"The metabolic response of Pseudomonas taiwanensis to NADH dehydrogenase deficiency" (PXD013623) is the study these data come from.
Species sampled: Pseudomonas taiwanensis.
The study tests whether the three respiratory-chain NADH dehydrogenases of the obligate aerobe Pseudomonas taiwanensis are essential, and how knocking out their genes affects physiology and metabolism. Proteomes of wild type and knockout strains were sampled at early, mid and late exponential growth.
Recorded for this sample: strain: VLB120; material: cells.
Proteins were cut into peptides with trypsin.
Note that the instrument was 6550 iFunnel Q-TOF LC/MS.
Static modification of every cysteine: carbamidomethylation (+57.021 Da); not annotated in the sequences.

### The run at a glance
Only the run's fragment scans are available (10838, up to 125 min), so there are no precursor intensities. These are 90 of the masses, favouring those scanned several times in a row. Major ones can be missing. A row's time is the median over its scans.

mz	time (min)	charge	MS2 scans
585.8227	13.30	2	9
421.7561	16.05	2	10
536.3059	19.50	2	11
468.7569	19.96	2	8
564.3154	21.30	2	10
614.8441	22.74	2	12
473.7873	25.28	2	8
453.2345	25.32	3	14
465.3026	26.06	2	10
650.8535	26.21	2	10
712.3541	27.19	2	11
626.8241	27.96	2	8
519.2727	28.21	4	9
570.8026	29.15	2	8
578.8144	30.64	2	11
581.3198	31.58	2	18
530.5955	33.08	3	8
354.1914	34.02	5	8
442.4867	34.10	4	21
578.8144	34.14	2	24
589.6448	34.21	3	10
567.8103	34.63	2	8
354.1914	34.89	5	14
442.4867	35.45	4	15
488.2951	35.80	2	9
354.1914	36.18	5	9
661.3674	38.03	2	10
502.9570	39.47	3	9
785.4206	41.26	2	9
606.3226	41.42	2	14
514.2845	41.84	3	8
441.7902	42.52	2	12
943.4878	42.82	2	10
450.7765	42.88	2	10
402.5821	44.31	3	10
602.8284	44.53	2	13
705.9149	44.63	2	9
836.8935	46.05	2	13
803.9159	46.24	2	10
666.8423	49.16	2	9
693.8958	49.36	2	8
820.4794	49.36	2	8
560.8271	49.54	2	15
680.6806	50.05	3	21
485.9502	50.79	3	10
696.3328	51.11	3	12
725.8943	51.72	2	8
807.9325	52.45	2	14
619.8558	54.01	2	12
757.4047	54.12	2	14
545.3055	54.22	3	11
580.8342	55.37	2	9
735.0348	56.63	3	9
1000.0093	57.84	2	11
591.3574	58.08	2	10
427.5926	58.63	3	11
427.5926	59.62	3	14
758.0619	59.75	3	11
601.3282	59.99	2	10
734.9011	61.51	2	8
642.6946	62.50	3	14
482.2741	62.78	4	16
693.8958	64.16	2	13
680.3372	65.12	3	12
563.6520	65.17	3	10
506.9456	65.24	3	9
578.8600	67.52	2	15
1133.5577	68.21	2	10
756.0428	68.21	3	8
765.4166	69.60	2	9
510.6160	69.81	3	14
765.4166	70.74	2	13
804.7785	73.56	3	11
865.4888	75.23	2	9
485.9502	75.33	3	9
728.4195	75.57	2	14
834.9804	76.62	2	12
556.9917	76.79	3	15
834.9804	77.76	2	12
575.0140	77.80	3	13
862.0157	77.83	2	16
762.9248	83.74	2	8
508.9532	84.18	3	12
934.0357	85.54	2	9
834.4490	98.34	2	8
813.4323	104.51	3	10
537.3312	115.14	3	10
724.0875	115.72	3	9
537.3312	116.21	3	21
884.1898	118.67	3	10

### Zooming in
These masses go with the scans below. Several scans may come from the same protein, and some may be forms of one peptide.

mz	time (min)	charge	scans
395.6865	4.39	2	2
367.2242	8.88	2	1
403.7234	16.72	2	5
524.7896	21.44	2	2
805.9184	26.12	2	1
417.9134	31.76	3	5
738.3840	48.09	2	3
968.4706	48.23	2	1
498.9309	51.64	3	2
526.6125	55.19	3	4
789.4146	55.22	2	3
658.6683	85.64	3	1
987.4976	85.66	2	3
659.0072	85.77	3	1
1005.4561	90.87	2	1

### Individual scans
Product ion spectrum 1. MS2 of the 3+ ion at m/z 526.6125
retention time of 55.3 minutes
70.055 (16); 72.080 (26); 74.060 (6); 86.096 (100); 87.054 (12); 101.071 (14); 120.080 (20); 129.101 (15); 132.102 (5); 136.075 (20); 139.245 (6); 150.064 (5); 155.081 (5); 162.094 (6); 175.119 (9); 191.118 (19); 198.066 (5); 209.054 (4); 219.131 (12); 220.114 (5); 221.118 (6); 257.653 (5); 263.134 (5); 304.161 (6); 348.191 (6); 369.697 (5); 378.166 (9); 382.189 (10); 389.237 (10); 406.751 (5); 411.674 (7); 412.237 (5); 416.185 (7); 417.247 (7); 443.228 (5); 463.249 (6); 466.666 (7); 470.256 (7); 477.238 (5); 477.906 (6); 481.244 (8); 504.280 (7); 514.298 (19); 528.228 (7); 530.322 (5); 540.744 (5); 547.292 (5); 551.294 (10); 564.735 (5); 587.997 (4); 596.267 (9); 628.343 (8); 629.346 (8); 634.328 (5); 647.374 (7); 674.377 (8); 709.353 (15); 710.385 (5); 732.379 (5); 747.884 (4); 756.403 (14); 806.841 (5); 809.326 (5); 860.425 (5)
Call: FAYVDILQNPEIR [99%]
Source protein: Glutaredoxin (grxD, A0ABR6VCH3)
Annotation: imm. V at 72.080 | imm. L/I at 86.096 | imm. N at 87.054 | imm. Q at 101.071 | imm. F at 120.080 | imm. Y at 136.075 | y1+ at 175.119 | a2+ at 191.118 | y4++ at 257.653 | y6-H2O++ at 369.697 | internal-YVD at 378.166 | y3+ at 417.247 | b4+ at 481.244 | y4+ at 514.298 | b5+ at 596.267 | y5+ at 628.343 | b6+ at 709.353 | y6+ at 756.403

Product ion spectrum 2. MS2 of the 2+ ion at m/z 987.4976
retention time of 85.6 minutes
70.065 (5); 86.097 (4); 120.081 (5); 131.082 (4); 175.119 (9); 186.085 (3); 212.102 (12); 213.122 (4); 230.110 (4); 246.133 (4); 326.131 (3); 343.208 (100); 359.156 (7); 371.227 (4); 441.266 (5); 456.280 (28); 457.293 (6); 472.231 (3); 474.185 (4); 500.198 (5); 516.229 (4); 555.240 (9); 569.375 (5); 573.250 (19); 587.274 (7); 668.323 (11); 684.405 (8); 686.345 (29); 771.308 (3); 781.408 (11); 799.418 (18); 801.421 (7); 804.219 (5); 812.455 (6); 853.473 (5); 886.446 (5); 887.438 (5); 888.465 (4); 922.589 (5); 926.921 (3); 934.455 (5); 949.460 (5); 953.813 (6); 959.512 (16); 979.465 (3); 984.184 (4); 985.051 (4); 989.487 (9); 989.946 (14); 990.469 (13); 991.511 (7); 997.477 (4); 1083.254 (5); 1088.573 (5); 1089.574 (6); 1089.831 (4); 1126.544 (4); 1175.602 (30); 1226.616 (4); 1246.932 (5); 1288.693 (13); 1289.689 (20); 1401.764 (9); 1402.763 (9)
Call: GTAEDVLLSEFQDLLPAR [90%]
Source protein: A-factor biosynthesis hotdog domain-containing protein (HU747_04165, A0ABR6V3J8)
Annotation: imm. P at 70.065 | imm. L/I at 86.097 | imm. F at 120.081 | a2+ at 131.082 | y1+ at 175.119 | b3-H2O+ at 212.102 | b3+ at 230.110 | y3+ at 343.208 | b4+ at 359.156 | b5+ at 474.185 | b6-H2O+ at 555.240 | y5+ at 569.375 | b6+ at 573.250 | b7-H2O+ at 668.323 | y6+ at 684.405 | b7+ at 686.345 | b8-H2O+ at 781.408 | b8+ at 799.418 | y7+ at 812.455 | b9+ at 886.446 | y8+ at 959.512 | b10-H2O+ at 997.477 | y9+ at 1088.573 | y9+ isotope at 1089.574 | y10+ at 1175.602 | y11+ at 1288.693 | y11+ isotope at 1289.689 | y12+ at 1401.764 | y12+ isotope at 1402.763

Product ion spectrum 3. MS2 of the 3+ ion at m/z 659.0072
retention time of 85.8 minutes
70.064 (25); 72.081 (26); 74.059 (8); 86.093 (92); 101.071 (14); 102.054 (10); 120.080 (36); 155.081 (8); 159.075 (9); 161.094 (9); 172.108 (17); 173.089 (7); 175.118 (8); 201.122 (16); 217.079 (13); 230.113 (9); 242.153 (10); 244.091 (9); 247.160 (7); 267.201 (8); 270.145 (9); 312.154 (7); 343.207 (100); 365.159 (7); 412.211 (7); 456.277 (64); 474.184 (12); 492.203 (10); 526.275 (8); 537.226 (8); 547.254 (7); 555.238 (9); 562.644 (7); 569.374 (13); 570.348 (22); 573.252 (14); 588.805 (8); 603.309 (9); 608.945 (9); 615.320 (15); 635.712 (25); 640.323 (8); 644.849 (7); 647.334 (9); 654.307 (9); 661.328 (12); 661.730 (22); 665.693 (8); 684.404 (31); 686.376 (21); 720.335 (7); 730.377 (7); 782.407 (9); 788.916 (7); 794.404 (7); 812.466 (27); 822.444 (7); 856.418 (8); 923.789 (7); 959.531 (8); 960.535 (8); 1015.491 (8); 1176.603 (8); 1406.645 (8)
Call: GTAEDVLLSEFQDLLPAR via the M+1 peak [99%]
Source protein: A-factor biosynthesis hotdog domain-containing protein (HU747_04165, A0ABR6V3J8)
Annotation: imm. P at 70.064 | imm. V at 72.081 | imm. T at 74.059 | imm. Q at 101.071 | imm. E at 102.054 | imm. F at 120.080 | b2+ at 159.075 | y3++ at 172.108 | y1+ at 175.118 | b3+ at 230.113 | y3+ at 343.207 | b5+ at 474.184 | b6-H2O+ at 555.238 | y5+ at 569.374 | b6+ at 573.252 | y11++ at 644.849 | y6+ at 684.404 | y7+ at 812.466 | y8+ at 959.531 | y8+ isotope at 960.535 | b10+ at 1015.491

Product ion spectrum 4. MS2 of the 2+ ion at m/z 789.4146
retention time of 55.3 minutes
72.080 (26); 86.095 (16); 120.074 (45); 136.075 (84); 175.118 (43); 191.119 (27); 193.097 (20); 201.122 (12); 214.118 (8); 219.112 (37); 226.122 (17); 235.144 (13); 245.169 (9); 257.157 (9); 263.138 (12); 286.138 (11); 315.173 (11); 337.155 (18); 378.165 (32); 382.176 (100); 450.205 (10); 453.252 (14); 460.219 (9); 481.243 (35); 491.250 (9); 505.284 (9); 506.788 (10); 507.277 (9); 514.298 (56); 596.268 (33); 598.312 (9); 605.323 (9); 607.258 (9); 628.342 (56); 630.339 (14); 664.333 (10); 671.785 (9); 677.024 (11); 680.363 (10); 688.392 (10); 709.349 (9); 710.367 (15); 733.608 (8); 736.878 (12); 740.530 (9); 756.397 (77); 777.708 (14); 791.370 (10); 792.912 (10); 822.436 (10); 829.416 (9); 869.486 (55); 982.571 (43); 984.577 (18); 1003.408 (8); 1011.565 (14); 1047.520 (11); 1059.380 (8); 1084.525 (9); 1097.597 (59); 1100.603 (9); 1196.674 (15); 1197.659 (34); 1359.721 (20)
Same neutral mass as scan 1, at another charge and at about the same time. Recurring here: that scan's b4+, b5+, b6+, y1+, y4+, y5+ and y6+.
Call: FAYVDILQNPEIR [99%]
Source protein: Glutaredoxin (grxD, A0ABR6VCH3)
Annotation: imm. V at 72.080 | imm. L/I at 86.095 | imm. Y at 136.075 | y1+ at 175.118 | a2+ at 191.119 | b2+ at 219.112 | internal-YV-CO at 235.144 | internal-YV at 263.138 | internal-YVD at 378.165 | b3+ at 382.176 | a4+ at 453.252 | b4+ at 481.243 | internal-YVDI at 491.250 | y4+ at 514.298 | b5+ at 596.268 | y5+ at 628.342 | y11++ at 680.363 | b6+ at 709.349 | y6+ at 756.397 | b7+ at 822.436 | y7+ at 869.486 | y8+ at 982.571 | b9-NH3+ at 1047.520 | y9+ at 1097.597 | y10+ at 1196.674 | y11+ at 1359.721

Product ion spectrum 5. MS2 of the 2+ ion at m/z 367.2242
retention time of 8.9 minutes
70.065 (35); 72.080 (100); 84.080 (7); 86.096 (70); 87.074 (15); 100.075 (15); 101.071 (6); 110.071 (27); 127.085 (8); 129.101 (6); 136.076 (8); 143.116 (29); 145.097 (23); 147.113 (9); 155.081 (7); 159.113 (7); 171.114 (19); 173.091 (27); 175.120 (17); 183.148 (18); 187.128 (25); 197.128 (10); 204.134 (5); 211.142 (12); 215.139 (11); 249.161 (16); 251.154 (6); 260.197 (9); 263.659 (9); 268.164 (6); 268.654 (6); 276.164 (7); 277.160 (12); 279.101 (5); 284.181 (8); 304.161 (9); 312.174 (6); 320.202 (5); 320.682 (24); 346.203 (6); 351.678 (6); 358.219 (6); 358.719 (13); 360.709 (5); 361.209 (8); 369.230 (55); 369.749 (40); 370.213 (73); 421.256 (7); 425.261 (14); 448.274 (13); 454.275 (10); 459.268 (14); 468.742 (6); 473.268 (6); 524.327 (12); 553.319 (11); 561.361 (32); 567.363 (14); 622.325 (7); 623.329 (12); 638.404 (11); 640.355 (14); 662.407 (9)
Call: ATLSTLK [75%]
Source protein: A-factor biosynthesis hotdog domain-containing protein (HU747_04165, A0ABR6V3J8), if the peptide is right
Annotation: imm. K-NH3 at 84.080 | imm. L/I at 86.096 | y1-H2O+ at 129.101 | a2+ at 145.097 | y1+ at 147.113 | b2-H2O+ at 155.081 | b2+ at 173.091 | y2+ at 260.197 | b3-H2O+ at 268.164 | prec-H2O++ at 358.219 | prec-NH3++ at 358.719 | y4+ at 448.274 | y5+ at 561.361 | y6+ at 662.407

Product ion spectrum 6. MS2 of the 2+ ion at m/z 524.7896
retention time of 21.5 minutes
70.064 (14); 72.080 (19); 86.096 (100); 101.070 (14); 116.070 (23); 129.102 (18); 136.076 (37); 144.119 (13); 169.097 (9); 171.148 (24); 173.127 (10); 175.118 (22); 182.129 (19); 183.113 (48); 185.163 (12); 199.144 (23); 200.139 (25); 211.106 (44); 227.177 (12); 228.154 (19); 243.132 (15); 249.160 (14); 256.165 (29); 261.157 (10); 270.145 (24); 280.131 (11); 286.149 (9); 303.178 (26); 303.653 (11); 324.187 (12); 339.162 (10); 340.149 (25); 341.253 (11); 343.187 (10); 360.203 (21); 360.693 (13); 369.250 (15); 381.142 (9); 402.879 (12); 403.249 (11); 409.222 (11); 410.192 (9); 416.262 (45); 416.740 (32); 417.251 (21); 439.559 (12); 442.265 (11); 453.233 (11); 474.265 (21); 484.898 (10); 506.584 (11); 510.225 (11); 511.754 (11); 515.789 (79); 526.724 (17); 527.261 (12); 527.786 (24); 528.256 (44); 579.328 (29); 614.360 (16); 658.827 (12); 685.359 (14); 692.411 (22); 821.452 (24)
Call: QVELYLQR [99%]
Source protein: A-factor biosynthesis hotdog domain-containing protein (HU747_04165, A0ABR6V3J8)
Annotation: imm. V at 72.080 | imm. L/I at 86.096 | a1+ at 101.070 | imm. Y at 136.076 | y1+ at 175.118 | a2+ at 200.139 | b2-NH3+ at 211.106 | y2-NH3+ at 286.149 | y2+ at 303.178 | b3-NH3+ at 340.149 | y3+ at 416.262 | b4-NH3+ at 453.233 | prec-H2O++ at 515.789 | y4+ at 579.328 | y5+ at 692.411 | y6+ at 821.452

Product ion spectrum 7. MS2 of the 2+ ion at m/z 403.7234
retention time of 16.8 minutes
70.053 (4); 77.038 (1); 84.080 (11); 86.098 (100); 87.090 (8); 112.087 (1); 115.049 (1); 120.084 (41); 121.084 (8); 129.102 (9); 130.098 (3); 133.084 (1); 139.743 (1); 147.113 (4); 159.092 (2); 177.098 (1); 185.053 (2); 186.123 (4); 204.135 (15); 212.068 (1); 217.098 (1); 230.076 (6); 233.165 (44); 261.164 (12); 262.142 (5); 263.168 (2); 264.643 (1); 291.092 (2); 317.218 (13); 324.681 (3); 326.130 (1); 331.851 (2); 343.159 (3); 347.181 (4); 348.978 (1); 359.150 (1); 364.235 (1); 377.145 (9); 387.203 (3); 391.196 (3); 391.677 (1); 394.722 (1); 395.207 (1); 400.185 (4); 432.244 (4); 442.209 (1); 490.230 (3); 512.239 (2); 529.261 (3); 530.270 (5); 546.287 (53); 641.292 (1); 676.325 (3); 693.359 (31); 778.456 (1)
Call: LFNDLGK [99%]
Source protein: 50S ribosomal protein L17 (rplQ, A0ABR6VDB0)
Annotation: imm. K-NH3 at 84.080 | imm. L/I at 86.098 | imm. F at 120.084 | y1-H2O+ at 129.102 | y1+ at 147.113 | y2-H2O+ at 186.123 | y2+ at 204.135 | internal-ND at 230.076 | a2+ at 233.165 | b2+ at 261.164 | y5-H2O++ at 264.643 | y3+ at 317.218 | internal-NDL at 343.159 | y6++ at 347.181 | internal-FND at 377.145 | prec-H2O++ at 394.722 | prec-NH3++ at 395.207 | internal-NDLG at 400.185 | y4+ at 432.244 | b4+ at 490.230 | y5-NH3+ at 529.261 | y5+ at 546.287 | y6-NH3+ at 676.325 | y6+ at 693.359

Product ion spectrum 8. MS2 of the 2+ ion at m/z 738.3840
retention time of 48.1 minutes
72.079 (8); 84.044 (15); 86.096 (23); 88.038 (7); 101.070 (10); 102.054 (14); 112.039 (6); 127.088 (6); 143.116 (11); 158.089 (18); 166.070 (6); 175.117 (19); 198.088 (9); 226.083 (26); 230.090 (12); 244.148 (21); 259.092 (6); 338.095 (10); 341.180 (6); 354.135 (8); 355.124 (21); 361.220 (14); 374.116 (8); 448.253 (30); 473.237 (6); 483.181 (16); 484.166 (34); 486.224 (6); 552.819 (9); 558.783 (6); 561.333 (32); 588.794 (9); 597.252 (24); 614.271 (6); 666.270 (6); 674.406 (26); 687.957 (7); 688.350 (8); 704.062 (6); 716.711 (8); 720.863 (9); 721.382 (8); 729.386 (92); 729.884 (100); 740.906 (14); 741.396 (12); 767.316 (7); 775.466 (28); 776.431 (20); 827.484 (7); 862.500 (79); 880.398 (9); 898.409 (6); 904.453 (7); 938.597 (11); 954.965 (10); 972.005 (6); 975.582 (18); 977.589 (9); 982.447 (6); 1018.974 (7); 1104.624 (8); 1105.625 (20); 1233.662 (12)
Call: no confident match

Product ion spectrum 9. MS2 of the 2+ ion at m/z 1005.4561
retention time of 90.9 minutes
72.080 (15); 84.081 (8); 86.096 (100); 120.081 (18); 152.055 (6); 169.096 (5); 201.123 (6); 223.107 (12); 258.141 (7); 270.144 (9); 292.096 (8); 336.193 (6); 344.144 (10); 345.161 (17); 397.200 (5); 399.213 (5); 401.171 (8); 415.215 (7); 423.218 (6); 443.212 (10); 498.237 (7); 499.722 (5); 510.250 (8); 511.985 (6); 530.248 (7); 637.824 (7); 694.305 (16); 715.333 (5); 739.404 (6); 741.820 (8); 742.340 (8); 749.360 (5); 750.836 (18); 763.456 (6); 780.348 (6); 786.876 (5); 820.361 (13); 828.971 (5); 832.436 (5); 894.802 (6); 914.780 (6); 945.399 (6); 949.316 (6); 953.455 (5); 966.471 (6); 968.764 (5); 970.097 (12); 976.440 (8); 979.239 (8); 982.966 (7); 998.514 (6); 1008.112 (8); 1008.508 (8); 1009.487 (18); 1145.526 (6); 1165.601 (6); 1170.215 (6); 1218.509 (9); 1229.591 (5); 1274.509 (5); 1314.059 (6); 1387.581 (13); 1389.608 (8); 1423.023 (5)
Call: EDVVSGQDDVDDLLSSLGF [99%]
Source protein: Protein phosphatase CheZ (HU747_17290, A0ABR6VAC7)
Annotation: imm. V at 72.080 | imm. L/I at 86.096 | imm. F at 120.081 | y2+ at 223.107 | internal-SLG at 258.141 | y3+ at 336.193 | b3+ at 344.144 | a4+ at 415.215 | y4+ at 423.218 | b4+ at 443.212 | y5+ at 510.250 | b5+ at 530.248 | b7+ at 715.333 | y9+ at 966.471 | b12+ at 1274.509 | b13+ at 1387.581

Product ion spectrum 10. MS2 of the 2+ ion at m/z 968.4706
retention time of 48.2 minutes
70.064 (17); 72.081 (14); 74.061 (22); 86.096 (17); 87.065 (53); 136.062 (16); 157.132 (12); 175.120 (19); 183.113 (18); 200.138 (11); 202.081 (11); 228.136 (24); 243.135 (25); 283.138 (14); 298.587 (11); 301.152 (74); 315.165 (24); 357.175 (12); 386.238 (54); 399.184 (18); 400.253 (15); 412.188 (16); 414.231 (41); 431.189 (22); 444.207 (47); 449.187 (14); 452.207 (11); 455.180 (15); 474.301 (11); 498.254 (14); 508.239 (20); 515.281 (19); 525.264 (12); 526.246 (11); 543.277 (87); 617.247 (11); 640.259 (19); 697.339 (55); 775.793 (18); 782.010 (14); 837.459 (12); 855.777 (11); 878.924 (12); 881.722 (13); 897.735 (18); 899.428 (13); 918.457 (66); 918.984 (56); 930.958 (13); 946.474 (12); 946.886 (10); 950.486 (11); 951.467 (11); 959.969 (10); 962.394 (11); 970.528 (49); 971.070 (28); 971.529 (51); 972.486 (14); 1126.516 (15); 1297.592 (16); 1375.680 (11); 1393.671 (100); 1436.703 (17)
Call: VSNIEPGLCESEFSLVR [99%]
Source protein: SDR family oxidoreductase (HU747_04305, A0ABR6V320)
Annotation: imm. P at 70.064 | imm. V at 72.081 | imm. L/I at 86.096 | y1+ at 175.120 | b3-H2O+ at 283.138 | b3+ at 301.152 | internal-SNI at 315.165 | internal-NIE at 357.175 | a4+ at 386.238 | b4+ at 414.231 | internal-SNIE at 444.207 | y4+ at 474.301 | a5+ at 515.281 | b5-H2O+ at 525.264 | b5-NH3+ at 526.246 | b5+ at 543.277 | b7+ at 697.339 | y7+ at 837.459 | prec-NH3++ at 959.969 | y9+ at 1126.516 | b12-H2O+ at 1297.592 | y12-H2O+ at 1375.680 | y12+ at 1393.671

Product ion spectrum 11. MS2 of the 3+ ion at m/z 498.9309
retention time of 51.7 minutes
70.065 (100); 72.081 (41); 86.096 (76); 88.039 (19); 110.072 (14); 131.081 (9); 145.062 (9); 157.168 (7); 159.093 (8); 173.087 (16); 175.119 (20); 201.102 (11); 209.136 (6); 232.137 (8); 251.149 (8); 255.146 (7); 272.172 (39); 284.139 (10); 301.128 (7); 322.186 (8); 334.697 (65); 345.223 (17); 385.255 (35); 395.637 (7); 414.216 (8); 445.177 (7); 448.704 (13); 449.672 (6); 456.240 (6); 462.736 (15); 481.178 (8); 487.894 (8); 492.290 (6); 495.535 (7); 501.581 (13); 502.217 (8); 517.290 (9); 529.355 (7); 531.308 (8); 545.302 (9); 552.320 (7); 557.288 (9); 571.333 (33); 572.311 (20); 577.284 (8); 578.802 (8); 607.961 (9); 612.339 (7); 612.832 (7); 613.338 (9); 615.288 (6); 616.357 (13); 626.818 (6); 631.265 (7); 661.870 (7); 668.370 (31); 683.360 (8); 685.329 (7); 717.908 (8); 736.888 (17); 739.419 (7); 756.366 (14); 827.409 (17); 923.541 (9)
Call: DGVYHLAAPWLPR [99%]
Source protein: A-factor biosynthesis hotdog domain-containing protein (HU747_04165, A0ABR6V3J8)
Annotation: imm. P at 70.065 | imm. V at 72.081 | imm. L/I at 86.096 | a1+ at 88.039 | imm. H at 110.072 | a2+ at 145.062 | imm. W at 159.093 | y1+ at 175.119 | internal-HL at 251.149 | y2-NH3+ at 255.146 | y2+ at 272.172 | internal-PW at 284.139 | internal-YH at 301.128 | internal-HLA at 322.186 | y5++ at 334.697 | y3+ at 385.255 | b9++ at 462.736 | y4+ at 571.333 | y10++ at 612.339 | y11++ at 661.870 | b6+ at 685.329 | y6+ at 739.419 | b7+ at 756.366 | b8+ at 827.409 | y8+ at 923.541

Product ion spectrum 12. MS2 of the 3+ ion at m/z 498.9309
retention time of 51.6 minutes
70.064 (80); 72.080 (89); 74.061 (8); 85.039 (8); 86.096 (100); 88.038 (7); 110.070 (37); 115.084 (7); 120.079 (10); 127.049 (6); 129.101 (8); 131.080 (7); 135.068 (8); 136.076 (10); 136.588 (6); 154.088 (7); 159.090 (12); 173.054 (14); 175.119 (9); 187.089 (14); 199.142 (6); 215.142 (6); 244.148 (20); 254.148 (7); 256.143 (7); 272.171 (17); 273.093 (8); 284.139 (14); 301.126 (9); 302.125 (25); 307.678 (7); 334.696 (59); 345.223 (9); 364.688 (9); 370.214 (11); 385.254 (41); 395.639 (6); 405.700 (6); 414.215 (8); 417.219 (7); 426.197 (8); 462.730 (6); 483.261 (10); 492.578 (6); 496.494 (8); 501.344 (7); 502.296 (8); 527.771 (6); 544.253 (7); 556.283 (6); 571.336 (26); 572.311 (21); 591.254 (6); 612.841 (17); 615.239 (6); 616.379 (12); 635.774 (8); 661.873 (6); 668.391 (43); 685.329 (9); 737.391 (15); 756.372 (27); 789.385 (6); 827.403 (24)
Same precursor as scan 11 and at about the same time. Shared peaks include scan 11's b8+, b9++, y1+, y2+, y3+, y4+, y5++ and y11++.
Call: DGVYHLAAPWLPR [99%]
Source protein: A-factor biosynthesis hotdog domain-containing protein (HU747_04165, A0ABR6V3J8)
Annotation: imm. P at 70.064 | imm. V at 72.080 | imm. L/I at 86.096 | a1+ at 88.038 | imm. H at 110.070 | imm. Y at 136.076 | y2++ at 136.588 | imm. W at 159.090 | b2+ at 173.054 | y1+ at 175.119 | internal-PW-CO at 256.143 | y2+ at 272.171 | internal-PW at 284.139 | internal-YH at 301.126 | y5++ at 334.696 | y6++ at 370.214 | y3+ at 385.254 | internal-YHL at 414.215 | b9++ at 462.730 | y4+ at 571.336 | y11++ at 661.873 | y5+ at 668.391 | b6+ at 685.329 | b7+ at 756.372 | b8+ at 827.403

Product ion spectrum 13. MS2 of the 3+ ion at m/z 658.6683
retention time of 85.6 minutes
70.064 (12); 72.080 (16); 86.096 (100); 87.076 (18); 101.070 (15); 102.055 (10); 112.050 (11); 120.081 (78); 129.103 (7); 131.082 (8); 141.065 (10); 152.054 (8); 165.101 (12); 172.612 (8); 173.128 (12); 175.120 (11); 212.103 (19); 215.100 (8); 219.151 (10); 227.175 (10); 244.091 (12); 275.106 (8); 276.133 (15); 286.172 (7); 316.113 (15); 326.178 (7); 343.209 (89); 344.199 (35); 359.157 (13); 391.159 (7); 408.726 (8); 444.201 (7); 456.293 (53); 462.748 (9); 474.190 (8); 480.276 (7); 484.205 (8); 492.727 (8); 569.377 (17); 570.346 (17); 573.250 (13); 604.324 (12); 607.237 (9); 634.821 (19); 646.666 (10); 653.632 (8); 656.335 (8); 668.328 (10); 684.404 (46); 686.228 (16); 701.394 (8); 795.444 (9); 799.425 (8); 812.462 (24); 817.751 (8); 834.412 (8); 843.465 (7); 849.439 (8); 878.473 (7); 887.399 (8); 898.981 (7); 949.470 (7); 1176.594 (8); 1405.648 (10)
Same neutral mass as scan 2, in a different charge state and at about the same time. The peaks in common include scan 2's b5+, b6+, b8+, y1+, y3+, y5+, y6+ and y7+.
Call: GTAEDVLLSEFQDLLPAR [90%]
Source protein: A-factor biosynthesis hotdog domain-containing protein (HU747_04165, A0ABR6V3J8)
Annotation: imm. P at 70.064 | imm. V at 72.080 | imm. L/I at 86.096 | imm. Q at 101.070 | imm. E at 102.055 | imm. F at 120.081 | a2+ at 131.082 | b2-H2O+ at 141.065 | y1+ at 175.120 | b3-H2O+ at 212.103 | internal-LL at 227.175 | internal-QD at 244.091 | internal-FQ at 276.133 | internal-AED at 316.113 | y3-NH3+ at 326.178 | y3+ at 343.209 | b4+ at 359.157 | internal-FQD at 391.159 | y4+ at 456.293 | b5+ at 474.190 | y8++ at 480.276 | y5+ at 569.377 | b6+ at 573.250 | b7-H2O+ at 668.328 | y6+ at 684.404 | y12++ at 701.394 | y7-NH3+ at 795.444 | b8+ at 799.425 | y7+ at 812.462 | b13+ at 1405.648

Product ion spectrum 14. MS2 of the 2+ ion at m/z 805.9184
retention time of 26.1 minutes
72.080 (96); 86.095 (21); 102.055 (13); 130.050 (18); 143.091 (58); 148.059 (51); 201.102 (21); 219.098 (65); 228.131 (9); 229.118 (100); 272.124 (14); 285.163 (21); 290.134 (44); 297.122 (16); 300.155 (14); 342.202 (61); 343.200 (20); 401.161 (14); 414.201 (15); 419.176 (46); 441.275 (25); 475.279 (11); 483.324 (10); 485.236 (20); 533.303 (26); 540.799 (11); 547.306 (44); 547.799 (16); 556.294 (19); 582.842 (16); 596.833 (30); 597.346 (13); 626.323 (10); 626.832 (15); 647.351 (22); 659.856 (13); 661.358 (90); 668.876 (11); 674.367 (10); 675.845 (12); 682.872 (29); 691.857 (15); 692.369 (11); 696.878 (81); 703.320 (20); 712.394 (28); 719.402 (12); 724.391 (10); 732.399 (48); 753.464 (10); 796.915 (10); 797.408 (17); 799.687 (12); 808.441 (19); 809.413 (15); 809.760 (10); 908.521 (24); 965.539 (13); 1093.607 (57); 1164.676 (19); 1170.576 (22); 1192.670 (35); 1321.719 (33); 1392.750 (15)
Call: VELVDRPVGGAVEAAE [99%]
Source protein: 50S ribosomal protein L17 (rplQ, A0ABR6VDB0)
Annotation: imm. V at 72.080 | imm. L/I at 86.095 | imm. E at 102.055 | y1-H2O+ at 130.050 | y1+ at 148.059 | y2+ at 219.098 | b2+ at 229.118 | y3-H2O+ at 272.124 | y3+ at 290.134 | internal-AVE at 300.155 | b3+ at 342.202 | y4-H2O+ at 401.161 | y4+ at 419.176 | b4+ at 441.275 | b11++ at 547.306 | b5+ at 556.294 | b12++ at 596.833 | y13-H2O++ at 626.323 | b13++ at 661.358 | y14-H2O++ at 682.872 | y14++ at 691.857 | b14++ at 696.878 | y8+ at 703.320 | b6+ at 712.394 | b15++ at 732.399 | prec-H2O++ at 796.915 | prec-NH3++ at 797.408 | b8+ at 908.521 | b9+ at 965.539 | b11+ at 1093.607 | a12+ at 1164.676 | y12+ at 1170.576 | b12+ at 1192.670 | b13+ at 1321.719 | b14+ at 1392.750

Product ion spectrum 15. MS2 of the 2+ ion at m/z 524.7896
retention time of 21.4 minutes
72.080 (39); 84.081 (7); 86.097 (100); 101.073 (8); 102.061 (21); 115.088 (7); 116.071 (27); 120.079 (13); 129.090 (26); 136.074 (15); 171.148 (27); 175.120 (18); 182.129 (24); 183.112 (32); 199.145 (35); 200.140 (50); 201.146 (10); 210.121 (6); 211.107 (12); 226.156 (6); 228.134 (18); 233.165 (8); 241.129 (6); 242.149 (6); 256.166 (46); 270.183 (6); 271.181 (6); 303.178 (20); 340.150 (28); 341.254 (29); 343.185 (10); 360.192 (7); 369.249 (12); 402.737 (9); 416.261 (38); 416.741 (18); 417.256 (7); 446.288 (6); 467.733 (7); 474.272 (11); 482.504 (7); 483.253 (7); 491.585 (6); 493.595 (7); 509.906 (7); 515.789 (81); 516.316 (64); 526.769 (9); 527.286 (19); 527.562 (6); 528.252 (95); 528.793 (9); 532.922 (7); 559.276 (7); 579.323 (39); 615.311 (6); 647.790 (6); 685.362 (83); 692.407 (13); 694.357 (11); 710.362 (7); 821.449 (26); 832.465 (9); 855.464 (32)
Same precursor as scan 6 and at about the same time. Shared peaks include that scan's y1+, y2+, y3+, y4+, y5+ and y6+.
Call: QVELYLQR [99%]
Source protein: A-factor biosynthesis hotdog domain-containing protein (HU747_04165, A0ABR6V3J8)
Annotation: imm. V at 72.080 | imm. L/I at 86.097 | a1+ at 101.073 | imm. Y at 136.074 | y1+ at 175.120 | a2+ at 200.140 | b2-H2O+ at 210.121 | b2-NH3+ at 211.107 | b2+ at 228.134 | y2+ at 303.178 | b3-NH3+ at 340.150 | y3+ at 416.261 | prec-H2O++ at 515.789 | y4+ at 579.323 | b5-H2O+ at 615.311 | y5+ at 692.407 | y6+ at 821.449

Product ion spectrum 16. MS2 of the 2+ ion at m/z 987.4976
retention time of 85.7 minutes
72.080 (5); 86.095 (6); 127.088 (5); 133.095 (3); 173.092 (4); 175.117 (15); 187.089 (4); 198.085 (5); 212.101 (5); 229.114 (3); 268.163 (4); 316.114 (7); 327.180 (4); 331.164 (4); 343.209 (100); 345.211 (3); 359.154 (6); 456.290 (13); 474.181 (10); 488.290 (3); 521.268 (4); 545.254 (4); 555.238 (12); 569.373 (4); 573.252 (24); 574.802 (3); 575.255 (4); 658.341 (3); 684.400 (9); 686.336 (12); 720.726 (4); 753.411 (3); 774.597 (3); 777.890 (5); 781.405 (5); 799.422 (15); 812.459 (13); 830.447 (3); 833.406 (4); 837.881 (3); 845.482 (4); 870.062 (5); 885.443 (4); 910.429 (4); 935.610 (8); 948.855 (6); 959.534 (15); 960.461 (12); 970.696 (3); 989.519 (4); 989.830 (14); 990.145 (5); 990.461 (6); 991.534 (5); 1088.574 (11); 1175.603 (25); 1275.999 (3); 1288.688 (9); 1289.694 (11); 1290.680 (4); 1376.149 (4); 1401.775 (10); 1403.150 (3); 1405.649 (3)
The same precursor as scan 2 and at about the same time. The peaks in common include scan 2's y5+, y6+, y7+, y8+, y9+, y10+, y11+ and y12+.
Call: GTAEDVLLSEFQDLLPAR [90%]
Source protein: A-factor biosynthesis hotdog domain-containing protein (HU747_04165, A0ABR6V3J8)
Annotation: imm. V at 72.080 | imm. L/I at 86.095 | internal-TA at 173.092 | y1+ at 175.117 | b3-H2O+ at 212.101 | internal-AED at 316.114 | y3+ at 343.209 | b4+ at 359.154 | y4+ at 456.290 | b5+ at 474.181 | a6+ at 545.254 | b6-H2O+ at 555.238 | y5+ at 569.373 | b6+ at 573.252 | a7+ at 658.341 | y6+ at 684.400 | b7+ at 686.336 | b8-H2O+ at 781.405 | b8+ at 799.422 | y7+ at 812.459 | y8+ at 959.534 | y9+ at 1088.574 | y10+ at 1175.603 | y11+ at 1288.688 | y11+ isotope at 1289.694 | y12+ at 1401.775 | b13+ at 1405.649

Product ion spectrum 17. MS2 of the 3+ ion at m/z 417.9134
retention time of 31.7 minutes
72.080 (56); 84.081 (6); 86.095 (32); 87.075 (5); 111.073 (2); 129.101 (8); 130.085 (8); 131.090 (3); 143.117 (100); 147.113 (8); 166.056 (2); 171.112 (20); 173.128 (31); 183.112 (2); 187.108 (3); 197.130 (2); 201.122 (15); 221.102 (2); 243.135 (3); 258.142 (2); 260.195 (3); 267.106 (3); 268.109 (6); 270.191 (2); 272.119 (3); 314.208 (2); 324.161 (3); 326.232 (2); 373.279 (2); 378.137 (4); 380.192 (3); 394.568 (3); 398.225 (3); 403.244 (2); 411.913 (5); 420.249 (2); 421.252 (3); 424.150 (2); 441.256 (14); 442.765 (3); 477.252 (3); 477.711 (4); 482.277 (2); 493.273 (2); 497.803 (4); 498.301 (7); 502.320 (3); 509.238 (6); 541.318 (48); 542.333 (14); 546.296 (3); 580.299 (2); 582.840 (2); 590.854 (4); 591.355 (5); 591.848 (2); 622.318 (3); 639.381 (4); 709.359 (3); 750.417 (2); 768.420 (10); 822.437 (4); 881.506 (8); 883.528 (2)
Call: AVSLIEHELIK [99%]
Source protein: 50S ribosomal protein L17 (rplQ, A0ABR6VDB0)
Annotation: imm. V at 72.080 | imm. K-NH3 at 84.081 | imm. L/I at 86.095 | y1-H2O+ at 129.101 | y1-NH3+ at 130.085 | a2+ at 143.117 | y1+ at 147.113 | b2+ at 171.112 | internal-SL-CO at 173.128 | internal-SL-H2O at 183.112 | internal-VS at 187.108 | internal-SL at 201.122 | internal-IE at 243.135 | b3+ at 258.142 | y2+ at 260.195 | internal-EH at 267.106 | internal-SLI at 314.208 | y3+ at 373.279 | internal-IEH at 380.192 | prec-H2O+++ at 411.913 | y7++ at 441.256 | internal-LIEH at 493.273 | y8++ at 497.803 | y4+ at 502.320 | internal-IEHE at 509.238 | y9++ at 541.318 | y10++ at 590.854 | y10++ isotope at 591.355 | y5+ at 639.381 | b7+ at 750.417 | y6+ at 768.420 | y7+ at 881.506

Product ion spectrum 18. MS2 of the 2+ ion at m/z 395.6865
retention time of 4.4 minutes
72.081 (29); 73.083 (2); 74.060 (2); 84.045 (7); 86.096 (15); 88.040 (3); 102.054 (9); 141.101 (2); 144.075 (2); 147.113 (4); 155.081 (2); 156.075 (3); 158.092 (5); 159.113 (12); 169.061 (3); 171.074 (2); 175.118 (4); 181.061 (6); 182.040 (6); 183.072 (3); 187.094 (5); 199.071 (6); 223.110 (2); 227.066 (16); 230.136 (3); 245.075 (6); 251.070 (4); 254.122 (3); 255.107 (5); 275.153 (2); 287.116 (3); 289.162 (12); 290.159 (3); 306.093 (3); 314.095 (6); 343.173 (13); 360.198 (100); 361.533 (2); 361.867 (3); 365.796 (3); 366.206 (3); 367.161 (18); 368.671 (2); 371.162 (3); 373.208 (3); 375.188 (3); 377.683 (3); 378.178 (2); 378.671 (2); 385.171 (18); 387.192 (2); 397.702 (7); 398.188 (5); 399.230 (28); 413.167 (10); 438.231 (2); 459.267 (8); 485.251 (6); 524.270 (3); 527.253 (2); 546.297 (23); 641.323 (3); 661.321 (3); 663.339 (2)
Call: EDSVANR [99%]
Source protein: 50S ribosomal protein L17 (rplQ, A0ABR6VDB0)
Annotation: imm. V at 72.081 | imm. V isotope at 73.083 | imm. E-H2O at 84.045 | imm. D at 88.040 | a1+ at 102.054 | y1-NH3+ at 158.092 | y1+ at 175.118 | b2-H2O+ at 227.066 | y4++ at 230.136 | b2+ at 245.075 | y2+ at 289.162 | b3-H2O+ at 314.095 | y3-NH3+ at 343.173 | y3+ at 360.198 | b4-H2O+ at 413.167 | y4+ at 459.267 | y5+ at 546.297 | y6+ at 661.321

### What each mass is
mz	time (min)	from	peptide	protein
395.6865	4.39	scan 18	EDSVANR	rplQ
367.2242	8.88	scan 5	ATLSTLK (uncertain)	A-factor biosynthesis hotdog domain-containing protein (A0ABR6V3J8), if the peptide is right
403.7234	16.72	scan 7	LFNDLGK	rplQ
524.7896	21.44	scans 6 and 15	QVELYLQR	A-factor biosynthesis hotdog domain-containing protein (A0ABR6V3J8)
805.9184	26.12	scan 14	VELVDRPVGGAVEAAE	rplQ
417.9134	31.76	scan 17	AVSLIEHELIK	rplQ
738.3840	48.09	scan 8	unknown	-
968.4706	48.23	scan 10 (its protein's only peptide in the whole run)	VSNIEPGLCESEFSLVR	SDR family oxidoreductase (A0ABR6V320) (rests on one peptide)
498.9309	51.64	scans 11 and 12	DGVYHLAAPWLPR	A-factor biosynthesis hotdog domain-containing protein (A0ABR6V3J8)
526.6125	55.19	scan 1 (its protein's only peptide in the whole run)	FAYVDILQNPEIR	grxD (rests on one peptide)
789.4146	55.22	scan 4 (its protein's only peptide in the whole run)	FAYVDILQNPEIR	grxD (rests on one peptide)
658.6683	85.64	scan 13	GTAEDVLLSEFQDLLPAR	A-factor biosynthesis hotdog domain-containing protein (A0ABR6V3J8)
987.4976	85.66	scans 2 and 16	GTAEDVLLSEFQDLLPAR	A-factor biosynthesis hotdog domain-containing protein (A0ABR6V3J8)
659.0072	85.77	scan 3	GTAEDVLLSEFQDLLPAR via the M+1 peak	A-factor biosynthesis hotdog domain-containing protein (A0ABR6V3J8)
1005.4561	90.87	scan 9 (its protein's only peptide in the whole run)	EDVVSGQDDVDDLLSSLGF	Protein phosphatase CheZ (A0ABR6VAC7) (rests on one peptide)

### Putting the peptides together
- Scans 2, 3, 6, 11, 12, 13, 15 and 16: 3 peptides of A-factor biosynthesis hotdog domain-containing protein (HU747_04165, A0ABR6V3J8). These scans cover residues 15-32 and 97-117 of its 403 residues. Scan 5 may belong here too.
- Scans 7, 14, 17 and 18: 4 peptides of 50S ribosomal protein L17 (rplQ, A0ABR6VDB0). These scans cover residues 25-35, 57-63, 79-85 and 113-128 of its 128 residues.